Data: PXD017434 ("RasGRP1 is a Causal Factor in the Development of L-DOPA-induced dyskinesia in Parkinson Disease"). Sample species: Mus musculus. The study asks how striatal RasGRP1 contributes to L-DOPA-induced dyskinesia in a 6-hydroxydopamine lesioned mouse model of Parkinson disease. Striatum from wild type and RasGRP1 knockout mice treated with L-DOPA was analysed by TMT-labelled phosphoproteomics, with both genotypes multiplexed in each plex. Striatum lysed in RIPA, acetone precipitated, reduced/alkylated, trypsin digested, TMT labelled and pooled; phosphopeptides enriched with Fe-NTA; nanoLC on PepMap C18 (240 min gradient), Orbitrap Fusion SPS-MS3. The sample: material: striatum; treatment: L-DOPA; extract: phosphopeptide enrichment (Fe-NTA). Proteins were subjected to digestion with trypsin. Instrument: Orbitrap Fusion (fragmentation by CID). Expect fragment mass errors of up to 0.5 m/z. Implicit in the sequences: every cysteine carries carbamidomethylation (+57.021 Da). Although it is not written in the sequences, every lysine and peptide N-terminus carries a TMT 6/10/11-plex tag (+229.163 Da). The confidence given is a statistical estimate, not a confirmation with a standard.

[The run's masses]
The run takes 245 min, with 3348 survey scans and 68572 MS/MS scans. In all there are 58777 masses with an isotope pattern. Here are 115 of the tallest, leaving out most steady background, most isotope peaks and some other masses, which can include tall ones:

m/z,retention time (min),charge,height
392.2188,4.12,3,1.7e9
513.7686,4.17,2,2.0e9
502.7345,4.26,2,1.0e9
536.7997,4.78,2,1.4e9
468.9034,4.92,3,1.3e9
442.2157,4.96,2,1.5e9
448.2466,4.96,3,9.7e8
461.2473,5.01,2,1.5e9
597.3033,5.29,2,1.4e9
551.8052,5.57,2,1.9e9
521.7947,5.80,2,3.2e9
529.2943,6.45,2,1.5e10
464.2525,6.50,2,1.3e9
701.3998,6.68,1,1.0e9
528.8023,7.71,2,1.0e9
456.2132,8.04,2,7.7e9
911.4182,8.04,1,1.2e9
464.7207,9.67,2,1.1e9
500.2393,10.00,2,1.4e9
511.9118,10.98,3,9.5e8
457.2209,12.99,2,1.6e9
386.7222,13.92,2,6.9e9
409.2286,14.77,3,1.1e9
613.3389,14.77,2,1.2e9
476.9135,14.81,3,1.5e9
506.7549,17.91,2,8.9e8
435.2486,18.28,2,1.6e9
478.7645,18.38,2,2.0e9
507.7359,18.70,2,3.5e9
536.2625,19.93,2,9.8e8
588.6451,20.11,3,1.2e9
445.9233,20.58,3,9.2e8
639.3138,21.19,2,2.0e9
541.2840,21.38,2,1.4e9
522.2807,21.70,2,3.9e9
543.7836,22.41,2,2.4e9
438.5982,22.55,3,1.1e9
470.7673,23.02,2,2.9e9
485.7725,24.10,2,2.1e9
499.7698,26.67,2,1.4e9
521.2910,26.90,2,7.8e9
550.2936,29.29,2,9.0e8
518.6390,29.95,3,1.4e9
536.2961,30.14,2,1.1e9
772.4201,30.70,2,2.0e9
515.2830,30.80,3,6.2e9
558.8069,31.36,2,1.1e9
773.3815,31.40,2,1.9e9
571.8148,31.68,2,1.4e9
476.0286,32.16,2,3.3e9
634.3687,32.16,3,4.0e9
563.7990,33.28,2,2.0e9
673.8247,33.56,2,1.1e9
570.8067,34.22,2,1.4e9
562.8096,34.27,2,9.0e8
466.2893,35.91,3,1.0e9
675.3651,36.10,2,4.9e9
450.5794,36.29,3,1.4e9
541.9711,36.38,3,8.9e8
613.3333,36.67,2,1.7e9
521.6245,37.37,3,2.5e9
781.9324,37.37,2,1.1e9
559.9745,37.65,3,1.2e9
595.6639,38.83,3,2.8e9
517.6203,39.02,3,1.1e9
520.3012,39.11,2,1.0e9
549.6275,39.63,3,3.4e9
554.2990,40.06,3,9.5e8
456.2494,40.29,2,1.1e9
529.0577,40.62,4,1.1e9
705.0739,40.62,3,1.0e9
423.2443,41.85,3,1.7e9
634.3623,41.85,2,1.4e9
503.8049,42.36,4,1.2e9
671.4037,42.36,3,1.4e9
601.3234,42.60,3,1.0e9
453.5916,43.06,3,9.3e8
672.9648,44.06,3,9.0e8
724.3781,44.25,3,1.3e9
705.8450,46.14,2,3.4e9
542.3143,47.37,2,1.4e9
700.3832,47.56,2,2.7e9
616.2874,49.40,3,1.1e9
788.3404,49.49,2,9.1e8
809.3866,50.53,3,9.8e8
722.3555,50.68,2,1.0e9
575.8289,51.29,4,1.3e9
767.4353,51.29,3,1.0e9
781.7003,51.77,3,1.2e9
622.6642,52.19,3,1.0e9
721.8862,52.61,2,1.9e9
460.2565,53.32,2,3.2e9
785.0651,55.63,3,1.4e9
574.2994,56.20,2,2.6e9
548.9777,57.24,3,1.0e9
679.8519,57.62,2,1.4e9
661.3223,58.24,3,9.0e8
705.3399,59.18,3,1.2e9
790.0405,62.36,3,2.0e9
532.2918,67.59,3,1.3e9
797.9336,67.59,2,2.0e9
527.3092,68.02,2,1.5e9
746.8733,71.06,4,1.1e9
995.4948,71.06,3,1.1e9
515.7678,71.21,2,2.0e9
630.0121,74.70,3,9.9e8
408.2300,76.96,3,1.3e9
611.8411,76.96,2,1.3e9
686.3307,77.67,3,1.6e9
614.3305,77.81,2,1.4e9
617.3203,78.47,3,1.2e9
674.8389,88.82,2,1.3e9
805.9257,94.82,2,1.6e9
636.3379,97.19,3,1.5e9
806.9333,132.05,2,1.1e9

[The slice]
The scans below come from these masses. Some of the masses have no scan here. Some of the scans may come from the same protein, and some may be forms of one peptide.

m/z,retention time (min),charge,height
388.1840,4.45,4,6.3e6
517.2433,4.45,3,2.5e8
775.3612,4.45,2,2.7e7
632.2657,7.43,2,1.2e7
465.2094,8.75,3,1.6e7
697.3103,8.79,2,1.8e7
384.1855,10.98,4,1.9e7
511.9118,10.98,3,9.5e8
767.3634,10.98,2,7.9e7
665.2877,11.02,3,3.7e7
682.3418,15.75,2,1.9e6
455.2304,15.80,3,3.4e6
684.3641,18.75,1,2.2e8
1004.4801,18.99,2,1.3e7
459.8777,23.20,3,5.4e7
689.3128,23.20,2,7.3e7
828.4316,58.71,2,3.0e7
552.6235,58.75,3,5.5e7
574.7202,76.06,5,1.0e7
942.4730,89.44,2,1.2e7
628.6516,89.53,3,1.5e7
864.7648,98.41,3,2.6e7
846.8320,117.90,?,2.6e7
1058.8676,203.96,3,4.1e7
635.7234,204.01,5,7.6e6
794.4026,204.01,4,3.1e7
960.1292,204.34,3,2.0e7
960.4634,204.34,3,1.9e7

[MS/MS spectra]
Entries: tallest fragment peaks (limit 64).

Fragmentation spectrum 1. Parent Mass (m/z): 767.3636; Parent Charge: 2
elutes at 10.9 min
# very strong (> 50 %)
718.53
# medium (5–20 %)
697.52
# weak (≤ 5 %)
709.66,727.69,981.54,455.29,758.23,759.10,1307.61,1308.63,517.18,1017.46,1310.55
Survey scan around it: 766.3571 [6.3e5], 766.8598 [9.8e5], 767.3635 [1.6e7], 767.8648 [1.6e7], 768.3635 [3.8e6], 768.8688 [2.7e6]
Ranked matches:
1. RS[Phospho]PTHEMNPR: 60%
Source protein: Opalin (Opalin, Q7M750), if the peptide is right
Matched peaks:
455.29	b2-H3PO4
517.18	y4
718.53	p-H3PO4 2+
981.54	y8
1017.46	b6

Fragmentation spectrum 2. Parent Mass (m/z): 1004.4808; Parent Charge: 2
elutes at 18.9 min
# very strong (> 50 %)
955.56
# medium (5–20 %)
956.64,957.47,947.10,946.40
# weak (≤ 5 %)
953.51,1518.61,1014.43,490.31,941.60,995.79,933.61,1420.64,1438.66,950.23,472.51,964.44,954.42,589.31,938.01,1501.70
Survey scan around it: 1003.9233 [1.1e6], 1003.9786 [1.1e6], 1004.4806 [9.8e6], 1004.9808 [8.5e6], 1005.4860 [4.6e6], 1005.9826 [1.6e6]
Ranked matches:
1. TEEERT[Phospho]PNHDGGK: 75%
2. T[Phospho]EEERTPNHDGGK: 15%
Localization is not certain.
Source protein: Neural cell adhesion molecule 1 (Ncam1, P13595)
Matched peaks for the first candidate:
490.31	y3
589.31	b3
953.51	y7
954.42	y7 isotope
955.56	p-H3PO4 2+
1420.64	b10-H3PO4
1501.70	b10-NH3
1518.61	b10

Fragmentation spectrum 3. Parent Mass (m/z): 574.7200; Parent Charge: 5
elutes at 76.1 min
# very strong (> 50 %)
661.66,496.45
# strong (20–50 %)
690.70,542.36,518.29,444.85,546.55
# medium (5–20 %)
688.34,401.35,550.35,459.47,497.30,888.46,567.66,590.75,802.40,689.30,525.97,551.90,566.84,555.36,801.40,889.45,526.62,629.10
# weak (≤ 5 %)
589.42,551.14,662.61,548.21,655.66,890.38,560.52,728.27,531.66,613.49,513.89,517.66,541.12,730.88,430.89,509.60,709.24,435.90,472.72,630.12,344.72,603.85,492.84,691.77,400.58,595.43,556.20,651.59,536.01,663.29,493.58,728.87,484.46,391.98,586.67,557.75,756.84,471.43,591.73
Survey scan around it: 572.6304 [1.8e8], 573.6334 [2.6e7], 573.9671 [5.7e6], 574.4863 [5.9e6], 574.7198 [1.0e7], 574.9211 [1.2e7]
Ranked matches:
1. TEEVLSPDGS[Phospho]PSKSPSKK: 50%
2. TEEVLSPDGSPSKS[Phospho]PSKK: 25%
3. TEEVLS[Phospho]PDGSPSKSPSKK: 10%
Localization is not certain.
Source protein: Gamma-adducin (Add3, Q9QYB5)
Matched peaks for the first candidate:
401.35	b5 2+
444.85	b6 2+
459.47	y4 2+
589.42	b3
590.75	y10 3+
661.66	y12 3+
688.34	b4
689.30	b4 isotope
690.70	y13 3+
801.40	b5
802.40	y3-H2O
888.46	b6
889.45	b6 isotope

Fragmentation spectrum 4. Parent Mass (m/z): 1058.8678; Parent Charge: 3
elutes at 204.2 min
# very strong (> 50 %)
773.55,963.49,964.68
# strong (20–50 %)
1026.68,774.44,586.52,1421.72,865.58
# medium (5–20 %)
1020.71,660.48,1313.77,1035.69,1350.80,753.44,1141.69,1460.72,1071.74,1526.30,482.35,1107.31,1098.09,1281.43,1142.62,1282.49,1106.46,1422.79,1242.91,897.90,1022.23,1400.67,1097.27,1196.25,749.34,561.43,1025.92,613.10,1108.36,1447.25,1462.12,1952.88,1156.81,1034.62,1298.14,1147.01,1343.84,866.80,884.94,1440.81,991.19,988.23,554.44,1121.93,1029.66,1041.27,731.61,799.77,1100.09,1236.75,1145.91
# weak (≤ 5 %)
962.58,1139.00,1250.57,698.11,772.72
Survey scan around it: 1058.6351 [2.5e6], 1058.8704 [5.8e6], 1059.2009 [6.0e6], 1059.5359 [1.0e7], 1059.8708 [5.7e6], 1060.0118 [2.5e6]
Ranked matches:
1. SDVEIPATVTAFSFEDDSAPLS[Phospho]PLK: 99%
Source protein: Gamma-adducin (Add3, Q9QYB5)
Matched peaks:
482.35	y6 2+
561.43	y8 2+
586.52	y3
660.48	b4
753.44	y4
773.55	b5
865.58	y6-H3PO4
963.49	y6
1026.68	p-H3PO4 3+
1034.62	y7
1106.46	b19 2+
1141.69	b9
1142.62	b9 isotope
1236.75	y9
1242.91	b10
1313.77	b11
1343.84	b23 2+
1460.72	b12

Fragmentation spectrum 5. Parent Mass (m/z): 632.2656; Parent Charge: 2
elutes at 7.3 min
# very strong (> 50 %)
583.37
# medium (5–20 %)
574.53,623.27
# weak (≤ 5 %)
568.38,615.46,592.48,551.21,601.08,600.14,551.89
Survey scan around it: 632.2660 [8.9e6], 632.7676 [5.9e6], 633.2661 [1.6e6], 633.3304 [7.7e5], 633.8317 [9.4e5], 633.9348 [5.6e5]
Ranked matches:
1. TQS[Phospho]SSCER: 20%
2. TQSS[Phospho]SCER: 20%
3. T[Phospho]QSSSCER: 15%
Localization is not certain.
Source protein: Peripheral plasma membrane protein CASK (Cask, O70589), if the peptide is right
Matched peaks for the first candidate:
551.21	y4
583.37	p-H3PO4 2+
615.46	b4-H3PO4
623.27	p-H2O 2+

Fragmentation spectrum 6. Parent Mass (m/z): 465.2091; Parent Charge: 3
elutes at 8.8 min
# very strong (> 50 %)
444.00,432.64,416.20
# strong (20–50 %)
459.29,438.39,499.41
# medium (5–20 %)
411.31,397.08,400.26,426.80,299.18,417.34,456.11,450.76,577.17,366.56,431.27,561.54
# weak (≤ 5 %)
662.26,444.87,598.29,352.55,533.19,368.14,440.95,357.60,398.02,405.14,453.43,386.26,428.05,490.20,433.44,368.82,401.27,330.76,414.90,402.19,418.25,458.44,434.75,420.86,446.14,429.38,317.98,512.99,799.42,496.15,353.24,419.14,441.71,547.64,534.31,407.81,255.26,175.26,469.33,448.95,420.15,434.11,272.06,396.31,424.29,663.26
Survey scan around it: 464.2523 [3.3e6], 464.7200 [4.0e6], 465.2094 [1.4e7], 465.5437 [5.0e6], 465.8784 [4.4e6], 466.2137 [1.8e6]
Ranked matches:
1. S[Phospho]PTHEM[Oxidation]NPR: 99%
Source protein: Opalin (Opalin, Q7M750)
Matched peaks:
366.56	b4 2+
368.14	y3-H2O
386.26	y3
397.08	b1
398.02	b1 isotope
400.26	y6 2+
431.27	b5 2+
432.64	p-H3PO4 3+
450.76	y7 2+
459.29	p-H2O 3+
499.41	y8 2+
533.19	y4
534.31	y4 isotope
577.17	b3-H2O
662.26	y5
663.26	y5 isotope

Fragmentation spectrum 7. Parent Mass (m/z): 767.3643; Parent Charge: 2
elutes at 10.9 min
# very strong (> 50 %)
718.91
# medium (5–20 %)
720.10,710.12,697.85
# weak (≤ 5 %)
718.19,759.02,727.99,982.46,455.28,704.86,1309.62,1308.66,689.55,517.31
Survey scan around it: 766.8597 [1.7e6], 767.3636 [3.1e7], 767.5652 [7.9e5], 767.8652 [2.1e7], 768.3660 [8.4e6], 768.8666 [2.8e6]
Ranked matches:
1. RS[Phospho]PTHEMNPR: 55%
Source protein: Opalin (Opalin, Q7M750), if the peptide is right
Matched peaks:
455.28	b2-H3PO4
517.31	y4

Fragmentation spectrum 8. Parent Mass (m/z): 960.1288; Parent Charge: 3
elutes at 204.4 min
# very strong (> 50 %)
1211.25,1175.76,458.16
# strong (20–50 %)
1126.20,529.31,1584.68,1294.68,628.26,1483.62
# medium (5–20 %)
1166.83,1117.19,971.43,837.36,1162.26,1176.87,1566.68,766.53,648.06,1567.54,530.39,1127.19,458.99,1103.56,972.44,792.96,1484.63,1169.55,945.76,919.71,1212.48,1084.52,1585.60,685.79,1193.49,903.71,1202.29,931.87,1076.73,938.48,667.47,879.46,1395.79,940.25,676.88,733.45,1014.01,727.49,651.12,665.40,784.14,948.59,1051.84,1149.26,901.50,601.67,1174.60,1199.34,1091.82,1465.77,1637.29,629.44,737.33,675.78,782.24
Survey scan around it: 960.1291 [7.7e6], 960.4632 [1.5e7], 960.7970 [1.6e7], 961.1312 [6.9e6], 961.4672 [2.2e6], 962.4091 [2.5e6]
Ranked matches:
1. TGLCS[Phospho]PEDNSLTPLLDEVVAPEGR: 80%
2. T[Phospho]GLCSPEDNSLTPLLDEVVAPEGR: 5%
Localization is not certain.
Source protein: Protein FAM171A2 (Fam171a2, A2A699)
Matched peaks for the first candidate:
458.16	y4
458.99	y4 isotope
529.31	y5
530.39	y5 isotope
628.26	y6
629.44	y6 isotope
648.06	y12 2+
685.79	b10 2+
727.49	y7
792.96	b12 2+
971.43	y9
972.44	y9 isotope
1076.73	b17 2+
1084.52	y10
1117.19	b18-H2O 2+
1126.20	b18 2+
1162.26	b20-H3PO4 2+
1166.83	b19-H2O 2+
1169.55	b8
1175.76	b19 2+
1202.29	b20-H2O 2+
1211.25	b20 2+
1294.68	y12
1395.79	y13
1483.62	b11
1484.63	b11 isotope
1566.68	b12-H2O
1567.54	b12-H2O isotope
1584.68	b12
1585.60	b12 isotope

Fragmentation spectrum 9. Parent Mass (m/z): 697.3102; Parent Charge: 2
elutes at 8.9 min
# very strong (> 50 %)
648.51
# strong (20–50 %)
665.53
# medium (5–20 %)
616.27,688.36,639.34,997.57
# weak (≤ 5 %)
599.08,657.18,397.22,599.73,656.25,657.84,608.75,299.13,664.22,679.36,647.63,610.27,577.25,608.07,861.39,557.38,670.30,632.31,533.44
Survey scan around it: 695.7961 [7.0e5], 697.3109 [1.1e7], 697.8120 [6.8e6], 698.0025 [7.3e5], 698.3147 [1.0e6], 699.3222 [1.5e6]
Ranked matches:
1. S[Phospho]PTHEM[Oxidation]NPR: 90%
Source protein: Opalin (Opalin, Q7M750)
Matched peaks:
397.22	b1
648.51	p-H3PO4 2+
688.36	p-H2O 2+
861.39	b5
997.57	y8

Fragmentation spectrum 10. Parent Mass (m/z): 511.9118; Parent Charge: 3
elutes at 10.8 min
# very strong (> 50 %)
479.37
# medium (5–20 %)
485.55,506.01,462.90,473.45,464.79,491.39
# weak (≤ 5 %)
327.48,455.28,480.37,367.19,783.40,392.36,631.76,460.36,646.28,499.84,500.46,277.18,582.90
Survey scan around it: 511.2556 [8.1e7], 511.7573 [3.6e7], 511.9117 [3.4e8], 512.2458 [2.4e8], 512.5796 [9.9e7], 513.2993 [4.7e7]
Ranked matches:
1. RS[Phospho]PTHEMNPR: 95%
Source protein: Opalin (Opalin, Q7M750)
Matched peaks:
327.48	b4-H3PO4 2+
455.28	b2-H3PO4
479.37	p-H3PO4 3+
491.39	y8 2+
506.01	p-H2O 3+
646.28	y5
783.40	y6

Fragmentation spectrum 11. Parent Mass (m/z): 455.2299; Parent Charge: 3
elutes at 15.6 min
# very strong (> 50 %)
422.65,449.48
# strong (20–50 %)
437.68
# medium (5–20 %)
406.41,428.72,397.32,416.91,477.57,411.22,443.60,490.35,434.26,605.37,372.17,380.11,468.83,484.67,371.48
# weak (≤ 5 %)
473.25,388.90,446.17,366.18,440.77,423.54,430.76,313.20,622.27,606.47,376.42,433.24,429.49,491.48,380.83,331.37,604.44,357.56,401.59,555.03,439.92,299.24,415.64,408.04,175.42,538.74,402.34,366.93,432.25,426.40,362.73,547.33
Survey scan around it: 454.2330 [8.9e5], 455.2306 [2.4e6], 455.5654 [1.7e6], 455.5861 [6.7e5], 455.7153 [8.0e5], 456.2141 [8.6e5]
Ranked matches:
1. T[Phospho]PNHDGGK: 99%
Source protein: Neural cell adhesion molecule 1 (Ncam1, P13595)
Matched peaks:
376.42	y1
380.11	b4 2+
388.90	b5-H3PO4 2+
411.22	b1
422.65	p-H3PO4 3+
428.72	y6 2+ or b5-H2O 2+
433.24	y2
437.68	b5 2+
449.48	p-H2O 3+
477.57	y7 2+
490.35	y3
491.48	y3 isotope
605.37	y4
606.47	y4 isotope
622.27	b3

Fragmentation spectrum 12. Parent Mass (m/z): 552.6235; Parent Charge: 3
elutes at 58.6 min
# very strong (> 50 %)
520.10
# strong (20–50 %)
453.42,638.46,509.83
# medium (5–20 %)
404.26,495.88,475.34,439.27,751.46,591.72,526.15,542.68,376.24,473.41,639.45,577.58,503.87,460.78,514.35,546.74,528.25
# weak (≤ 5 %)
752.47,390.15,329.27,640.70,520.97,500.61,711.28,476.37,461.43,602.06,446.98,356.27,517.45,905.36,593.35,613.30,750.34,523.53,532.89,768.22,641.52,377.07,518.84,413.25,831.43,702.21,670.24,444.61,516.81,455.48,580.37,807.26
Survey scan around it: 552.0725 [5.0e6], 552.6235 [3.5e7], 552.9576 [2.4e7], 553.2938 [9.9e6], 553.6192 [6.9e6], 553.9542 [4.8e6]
Ranked matches:
1. GS[Phospho]QEGHIYVK: 99%
Source protein: Opalin (Opalin, Q7M750)
Matched peaks:
404.26	b6-H3PO4 2+
453.42	b6 2+
460.78	b7-H3PO4 2+
473.41	y6 2+
475.34	y2
476.37	y2 isotope
509.83	b7 2+
520.10	p-H3PO4 3+
591.72	b9-H3PO4 2+ or b8 2+
602.06	y8 2+
638.46	y3
639.45	y3 isotope
640.70	b9 2+
711.28	b4
751.46	y4
752.47	y4 isotope

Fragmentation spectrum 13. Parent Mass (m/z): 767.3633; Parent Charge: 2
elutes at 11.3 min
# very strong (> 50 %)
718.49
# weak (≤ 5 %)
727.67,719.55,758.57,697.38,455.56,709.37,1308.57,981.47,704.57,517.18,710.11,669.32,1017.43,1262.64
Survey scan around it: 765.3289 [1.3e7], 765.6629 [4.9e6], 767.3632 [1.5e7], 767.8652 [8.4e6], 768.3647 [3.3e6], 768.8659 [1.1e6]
Ranked matches:
1. RS[Phospho]PTHEMNPR: 90%
Source protein: Opalin (Opalin, Q7M750)
Matched peaks:
455.56	b2-H3PO4
517.18	y4
718.49	p-H3PO4 2+
758.57	p-H2O 2+
1017.43	b6
1262.64	b8

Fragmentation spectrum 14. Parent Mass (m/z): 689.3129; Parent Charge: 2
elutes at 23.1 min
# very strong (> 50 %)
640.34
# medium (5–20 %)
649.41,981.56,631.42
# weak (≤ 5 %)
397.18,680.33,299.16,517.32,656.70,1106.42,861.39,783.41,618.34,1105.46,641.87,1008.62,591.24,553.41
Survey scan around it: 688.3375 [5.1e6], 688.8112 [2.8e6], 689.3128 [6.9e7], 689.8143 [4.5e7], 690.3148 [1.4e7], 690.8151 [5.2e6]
Relative to scan 9, this peptide measures about 15.99 Da lighter. Shared peaks include scan 9's b1 and b5. Shifted by that mass: that scan's y8 to 981.56.
Ranked matches:
1. S[Phospho]PTHEMNPR: 99%
Source protein: Opalin (Opalin, Q7M750)
Matched peaks:
397.18	b1
517.32	y4
640.34	p-H3PO4 2+
680.33	p-H2O 2+
861.39	b5
981.56	y8
1008.62	b7-H3PO4
1106.42	b7

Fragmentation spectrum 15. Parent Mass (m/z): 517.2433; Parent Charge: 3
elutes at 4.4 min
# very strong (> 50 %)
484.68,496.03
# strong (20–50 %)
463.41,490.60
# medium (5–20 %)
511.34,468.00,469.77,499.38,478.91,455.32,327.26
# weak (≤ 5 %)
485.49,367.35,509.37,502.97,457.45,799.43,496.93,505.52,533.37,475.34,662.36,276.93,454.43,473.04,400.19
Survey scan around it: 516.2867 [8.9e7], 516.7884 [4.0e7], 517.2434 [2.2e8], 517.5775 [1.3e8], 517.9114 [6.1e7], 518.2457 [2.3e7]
Compared with scan 10, this peptide measures about 15.99 Da heavier. Moved by the same mass, divided by the ion's charge: that scan's y5 to 662.36, y6 to 799.43, y8 2+ to 499.38.
Ranked matches:
1. RS[Phospho]PTHEM[Oxidation]NPR: 85%
2. RSPT[Phospho]HEM[Oxidation]NPR: 5%
Localization is not certain.
Source protein: Opalin (Opalin, Q7M750)
Matched peaks for the first candidate:
327.26	b4-H3PO4 2+
455.32	b2-H3PO4
484.68	p-H3PO4 3+
490.60	y8-H2O 2+ or y8-NH3 2+
499.38	y8 2+
509.37	b6 2+
511.34	p-H2O 3+
662.36	y5
799.43	y6

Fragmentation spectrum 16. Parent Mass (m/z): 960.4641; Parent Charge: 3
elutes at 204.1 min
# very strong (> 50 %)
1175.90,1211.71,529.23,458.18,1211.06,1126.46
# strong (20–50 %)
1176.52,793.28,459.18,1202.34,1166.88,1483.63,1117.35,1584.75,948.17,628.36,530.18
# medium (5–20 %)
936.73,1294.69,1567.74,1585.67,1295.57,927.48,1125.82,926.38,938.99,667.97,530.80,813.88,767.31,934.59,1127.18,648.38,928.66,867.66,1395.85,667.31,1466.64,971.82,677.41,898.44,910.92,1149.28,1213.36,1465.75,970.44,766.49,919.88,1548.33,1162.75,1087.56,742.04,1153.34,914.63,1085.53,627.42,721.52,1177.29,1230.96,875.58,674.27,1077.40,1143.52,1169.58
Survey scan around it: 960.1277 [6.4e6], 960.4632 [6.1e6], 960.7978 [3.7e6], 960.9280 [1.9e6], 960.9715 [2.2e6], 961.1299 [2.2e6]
Ranked matches:
1. TGLCS[Phospho]PEDNSLTPLLDEVVAPEGR as its M+1 isotope: 85%
Source protein: Protein FAM171A2 (Fam171a2, A2A699)
Matched peaks:
458.18	y4
459.18	y4 isotope
529.23	y5
530.18	y5 isotope
628.36	y6
793.28	b12 2+
927.48	p-H3PO4 3+
1126.46	b18 2+ or b19-H3PO4 2+
1169.58	b8
1175.90	b19 2+
1211.06	b20 2+
1294.69	y12
1295.57	y12 isotope
1395.85	y13
1466.64	b11-NH3
1483.63	b11
1584.75	b12
1585.67	b12 isotope

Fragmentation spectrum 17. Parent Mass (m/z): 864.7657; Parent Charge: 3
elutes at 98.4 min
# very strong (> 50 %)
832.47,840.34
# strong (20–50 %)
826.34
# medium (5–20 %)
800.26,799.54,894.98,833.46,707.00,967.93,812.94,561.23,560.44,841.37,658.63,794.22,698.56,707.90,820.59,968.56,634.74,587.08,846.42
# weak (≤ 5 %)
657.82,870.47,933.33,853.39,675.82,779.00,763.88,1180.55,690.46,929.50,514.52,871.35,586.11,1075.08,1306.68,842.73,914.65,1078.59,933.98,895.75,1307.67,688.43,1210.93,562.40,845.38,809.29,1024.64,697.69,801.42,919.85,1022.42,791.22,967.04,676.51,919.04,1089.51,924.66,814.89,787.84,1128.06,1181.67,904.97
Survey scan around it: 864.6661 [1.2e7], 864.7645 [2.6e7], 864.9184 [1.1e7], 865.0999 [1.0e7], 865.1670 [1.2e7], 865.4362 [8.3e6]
Ranked matches:
1. TEEVLS[Phospho]PDGSPSKS[Phospho]PSK: 75%
2. TEEVLS[Phospho]PDGSPS[Phospho]KSPSK: 15%
3. TEEVLS[Phospho]PDGS[Phospho]PSKSPSK: 5%
Localization is not certain.
Source protein: Gamma-adducin (Add3, Q9QYB5)
Matched peaks for the first candidate:
560.44	y3
561.23	a3
688.43	b4
707.00	y9 2+
812.94	y11 2+
832.47	p-H3PO4 3+
870.47	b6-H3PO4
967.93	b14-H3PO4 2+
1180.55	b8
1181.67	b8 isotope

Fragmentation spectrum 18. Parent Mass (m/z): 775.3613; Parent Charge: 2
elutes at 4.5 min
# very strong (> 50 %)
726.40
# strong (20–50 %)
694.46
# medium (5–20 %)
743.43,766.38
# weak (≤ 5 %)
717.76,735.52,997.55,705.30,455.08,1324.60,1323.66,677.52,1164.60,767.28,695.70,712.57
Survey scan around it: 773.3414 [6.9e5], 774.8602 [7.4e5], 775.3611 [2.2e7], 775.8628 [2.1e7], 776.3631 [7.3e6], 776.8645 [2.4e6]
Ranked matches:
1. RS[Phospho]PTHEM[Oxidation]NPR: 60%
Source protein: Opalin (Opalin, Q7M750), if the peptide is right
Matched peaks:
455.08	b2-H3PO4
726.40	p-H3PO4 2+
766.38	p-H2O 2+
997.55	y8

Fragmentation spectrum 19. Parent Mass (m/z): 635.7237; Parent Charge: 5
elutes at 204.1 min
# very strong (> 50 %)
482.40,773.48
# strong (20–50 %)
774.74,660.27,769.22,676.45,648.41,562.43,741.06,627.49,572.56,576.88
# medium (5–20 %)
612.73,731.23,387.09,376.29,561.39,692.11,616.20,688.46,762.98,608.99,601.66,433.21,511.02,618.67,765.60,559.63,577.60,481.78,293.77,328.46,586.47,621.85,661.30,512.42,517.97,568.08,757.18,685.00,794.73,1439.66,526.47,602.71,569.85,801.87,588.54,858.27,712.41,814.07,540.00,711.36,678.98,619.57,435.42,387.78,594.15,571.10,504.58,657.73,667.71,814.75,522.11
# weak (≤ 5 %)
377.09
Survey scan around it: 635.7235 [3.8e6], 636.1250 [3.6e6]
Same neutral mass as scan 4, at another charge and at about the same time. Shared peaks include scan 4's b4, b5, y3, y6 2+ and y8 2+.
Ranked matches:
1. SDVEIPATVTAFSFEDDSAPLS[Phospho]PLK: 99%
Source protein: Gamma-adducin (Add3, Q9QYB5)
Matched peaks:
293.77	y3 2+
328.46	y4-H3PO4 2+
376.29	y1
377.09	y1 isotope
482.40	y6 2+
512.42	y8-H3PO4 2+
517.97	y7 2+
561.39	y8 2+
569.85	y9-H3PO4 2+
586.47	y3
616.20	p-H3PO4 5+
627.49	y10-H3PO4 2+
660.27	b4
661.30	b4 isotope
676.45	y10 2+
692.11	y11-H3PO4 2+
731.23	b12 2+
741.06	y11 2+
765.60	y12-H3PO4 2+ or b13-H2O 2+
773.48	b5
774.74	b13 2+
814.75	y12 2+
858.27	y13 2+

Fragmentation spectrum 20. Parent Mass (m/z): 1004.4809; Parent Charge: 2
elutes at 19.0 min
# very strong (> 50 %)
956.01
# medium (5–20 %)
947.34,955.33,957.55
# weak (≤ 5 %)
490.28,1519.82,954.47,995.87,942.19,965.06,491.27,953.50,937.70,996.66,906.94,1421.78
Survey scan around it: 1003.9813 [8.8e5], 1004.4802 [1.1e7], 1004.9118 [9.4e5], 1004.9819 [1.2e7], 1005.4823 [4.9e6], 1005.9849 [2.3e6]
Ranked matches:
1. T[Phospho]EEERTPNHDGGK: 55%
2. TEEERT[Phospho]PNHDGGK: 30%
Localization is not certain.
Source protein: Neural cell adhesion molecule 1 (Ncam1, P13595)
Matched peaks for the first candidate:
490.28	y3
491.27	y3 isotope
953.50	y7
954.47	b5
957.55	b6-H3PO4

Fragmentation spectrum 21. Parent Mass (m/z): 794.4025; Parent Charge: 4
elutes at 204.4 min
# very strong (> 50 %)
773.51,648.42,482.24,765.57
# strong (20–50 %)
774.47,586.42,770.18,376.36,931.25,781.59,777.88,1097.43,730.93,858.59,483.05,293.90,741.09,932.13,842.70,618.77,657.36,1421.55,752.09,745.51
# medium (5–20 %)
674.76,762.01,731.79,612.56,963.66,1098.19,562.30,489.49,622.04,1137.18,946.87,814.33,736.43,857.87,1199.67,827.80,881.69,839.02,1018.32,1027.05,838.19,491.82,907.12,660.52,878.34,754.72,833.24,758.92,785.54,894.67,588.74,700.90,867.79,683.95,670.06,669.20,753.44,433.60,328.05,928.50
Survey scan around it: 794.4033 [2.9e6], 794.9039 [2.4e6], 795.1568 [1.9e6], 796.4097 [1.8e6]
The same neutral mass as scan 4, in a different charge state and at about the same time. The peaks in common include that scan's b4, b5, y3, y4, y6 and y6 2+.
Ranked matches:
1. SDVEIPATVTAFSFEDDSAPLS[Phospho]PLK: 99%
Source protein: Gamma-adducin (Add3, Q9QYB5)
Matched peaks:
293.90	y3 2+
376.36	y1
482.24	y6 2+
489.49	y2
586.42	y3
660.52	b4
730.93	b12 2+
736.43	y4-NH3
741.09	y11 2+
745.51	a5
753.44	y4
765.57	b13-H2O 2+ or y12-H3PO4 2+
770.18	p-H3PO4 4+
773.51	b5
814.33	y12 2+
839.02	b14-H2O 2+
857.87	y13 2+
931.25	y14 2+
963.66	y6

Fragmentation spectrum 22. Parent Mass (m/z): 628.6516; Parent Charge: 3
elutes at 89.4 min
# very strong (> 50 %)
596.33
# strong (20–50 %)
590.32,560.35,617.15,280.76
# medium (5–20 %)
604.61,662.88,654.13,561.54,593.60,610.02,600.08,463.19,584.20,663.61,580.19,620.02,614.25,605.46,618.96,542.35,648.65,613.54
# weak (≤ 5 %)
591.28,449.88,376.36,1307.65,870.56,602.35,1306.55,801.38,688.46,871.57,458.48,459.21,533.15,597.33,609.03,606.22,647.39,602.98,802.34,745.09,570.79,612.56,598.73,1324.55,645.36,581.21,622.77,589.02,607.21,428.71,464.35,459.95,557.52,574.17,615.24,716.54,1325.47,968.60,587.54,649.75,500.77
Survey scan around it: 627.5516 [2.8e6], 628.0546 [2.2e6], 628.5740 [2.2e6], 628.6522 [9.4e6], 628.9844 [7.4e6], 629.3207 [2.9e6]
Ranked matches:
1. TEEVLS[Phospho]PDGSPSK: 99%
Source protein: Gamma-adducin (Add3, Q9QYB5)
Matched peaks:
280.76	y3 2+
376.36	y1
463.19	y2
464.35	y2 isotope
560.35	y3
561.54	y3 isotope
596.33	p-H3PO4 3+
598.73	y9 2+
622.77	p-H2O 3+
647.39	y4
648.65	y10 2+
654.13	b10-H2O 2+
688.46	b4
801.38	b5
870.56	b6-H3PO4
1306.55	b10-H2O
1324.55	b10
1325.47	b10 isotope

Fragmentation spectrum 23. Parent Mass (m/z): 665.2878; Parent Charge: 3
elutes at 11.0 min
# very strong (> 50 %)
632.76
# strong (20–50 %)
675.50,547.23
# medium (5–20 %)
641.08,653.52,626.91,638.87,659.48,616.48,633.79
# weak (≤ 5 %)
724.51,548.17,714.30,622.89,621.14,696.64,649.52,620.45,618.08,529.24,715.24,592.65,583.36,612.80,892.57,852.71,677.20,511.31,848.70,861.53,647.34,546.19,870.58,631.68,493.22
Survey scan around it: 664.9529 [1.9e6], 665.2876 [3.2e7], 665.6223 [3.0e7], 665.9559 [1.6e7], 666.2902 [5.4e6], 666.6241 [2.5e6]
Ranked matches:
1. TQSSSCERDS[Phospho]PSTSR: 75%
2. TQSSSCERDSPSTS[Phospho]R: 10%
3. TQSSSCERDSPS[Phospho]TSR: 5%
Localization is not certain.
Source protein: Peripheral plasma membrane protein CASK (Cask, O70589)
Matched peaks for the first candidate:
547.23	y5
548.17	y5 isotope
632.76	p-H3PO4 3+
641.08	b9 2+
659.48	p-H2O 3+
675.50	b10-H3PO4 2+
714.30	y6
715.24	y6 isotope

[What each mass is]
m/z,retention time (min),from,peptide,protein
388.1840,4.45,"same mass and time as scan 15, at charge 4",RS[Phospho]PTHEM[Oxidation]NPR (site uncertain),Opalin
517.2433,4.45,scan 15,RS[Phospho]PTHEM[Oxidation]NPR (site uncertain),Opalin
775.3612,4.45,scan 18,RS[Phospho]PTHEM[Oxidation]NPR (uncertain),"Opalin, if the peptide is right"
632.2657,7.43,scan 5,TQS[Phospho]SSCER (only a guess),"Cask, if the peptide is right"
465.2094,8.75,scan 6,S[Phospho]PTHEM[Oxidation]NPR,Opalin
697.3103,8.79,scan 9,S[Phospho]PTHEM[Oxidation]NPR,Opalin
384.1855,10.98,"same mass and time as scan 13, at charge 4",RS[Phospho]PTHEMNPR,Opalin
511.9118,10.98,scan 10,RS[Phospho]PTHEMNPR,Opalin
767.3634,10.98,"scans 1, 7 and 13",RS[Phospho]PTHEMNPR,Opalin
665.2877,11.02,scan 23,TQSSSCERDS[Phospho]PSTSR (site uncertain),Cask
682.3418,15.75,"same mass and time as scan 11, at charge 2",T[Phospho]PNHDGGK,Ncam1
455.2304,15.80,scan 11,T[Phospho]PNHDGGK,Ncam1
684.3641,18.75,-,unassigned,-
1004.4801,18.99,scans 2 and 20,TEEERT[Phospho]PNHDGGK (site uncertain),Ncam1
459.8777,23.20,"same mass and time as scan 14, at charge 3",S[Phospho]PTHEMNPR,Opalin
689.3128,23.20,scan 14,S[Phospho]PTHEMNPR,Opalin
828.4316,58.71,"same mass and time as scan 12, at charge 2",GS[Phospho]QEGHIYVK,Opalin
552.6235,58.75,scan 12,GS[Phospho]QEGHIYVK,Opalin
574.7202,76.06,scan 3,TEEVLSPDGS[Phospho]PSKSPSKK (site uncertain),Add3
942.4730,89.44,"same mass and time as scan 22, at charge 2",TEEVLS[Phospho]PDGSPSK,Add3
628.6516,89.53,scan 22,TEEVLS[Phospho]PDGSPSK,Add3
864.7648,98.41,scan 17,TEEVLS[Phospho]PDGSPSKS[Phospho]PSK (site uncertain),Add3
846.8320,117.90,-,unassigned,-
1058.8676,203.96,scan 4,SDVEIPATVTAFSFEDDSAPLS[Phospho]PLK,Add3
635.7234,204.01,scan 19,SDVEIPATVTAFSFEDDSAPLS[Phospho]PLK,Add3
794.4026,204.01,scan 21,SDVEIPATVTAFSFEDDSAPLS[Phospho]PLK,Add3
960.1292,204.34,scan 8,TGLCS[Phospho]PEDNSLTPLLDEVVAPEGR (site uncertain),Fam171a2
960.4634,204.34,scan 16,TGLCS[Phospho]PEDNSLTPLLDEVVAPEGR as its M+1 isotope,Fam171a2

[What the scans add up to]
- Scans 2, 11 and 20: 2 peptides of Neural cell adhesion molecule 1 (Ncam1, P13595). These scans cover residues 783-795 of its 1115 residues.
- Scans 3, 4, 17, 19, 21 and 22: 4 peptides of Gamma-adducin (Add3, Q9QYB5). These scans cover residues 402-426 and 668-685 of its 706 residues.
- Scans 6, 9, 10, 12, 13, 14 and 15: 3 peptides of Opalin (Opalin, Q7M750). These scans cover residues 89-108 of its 143 residues. Scans 1, 7 and 18 may belong here too.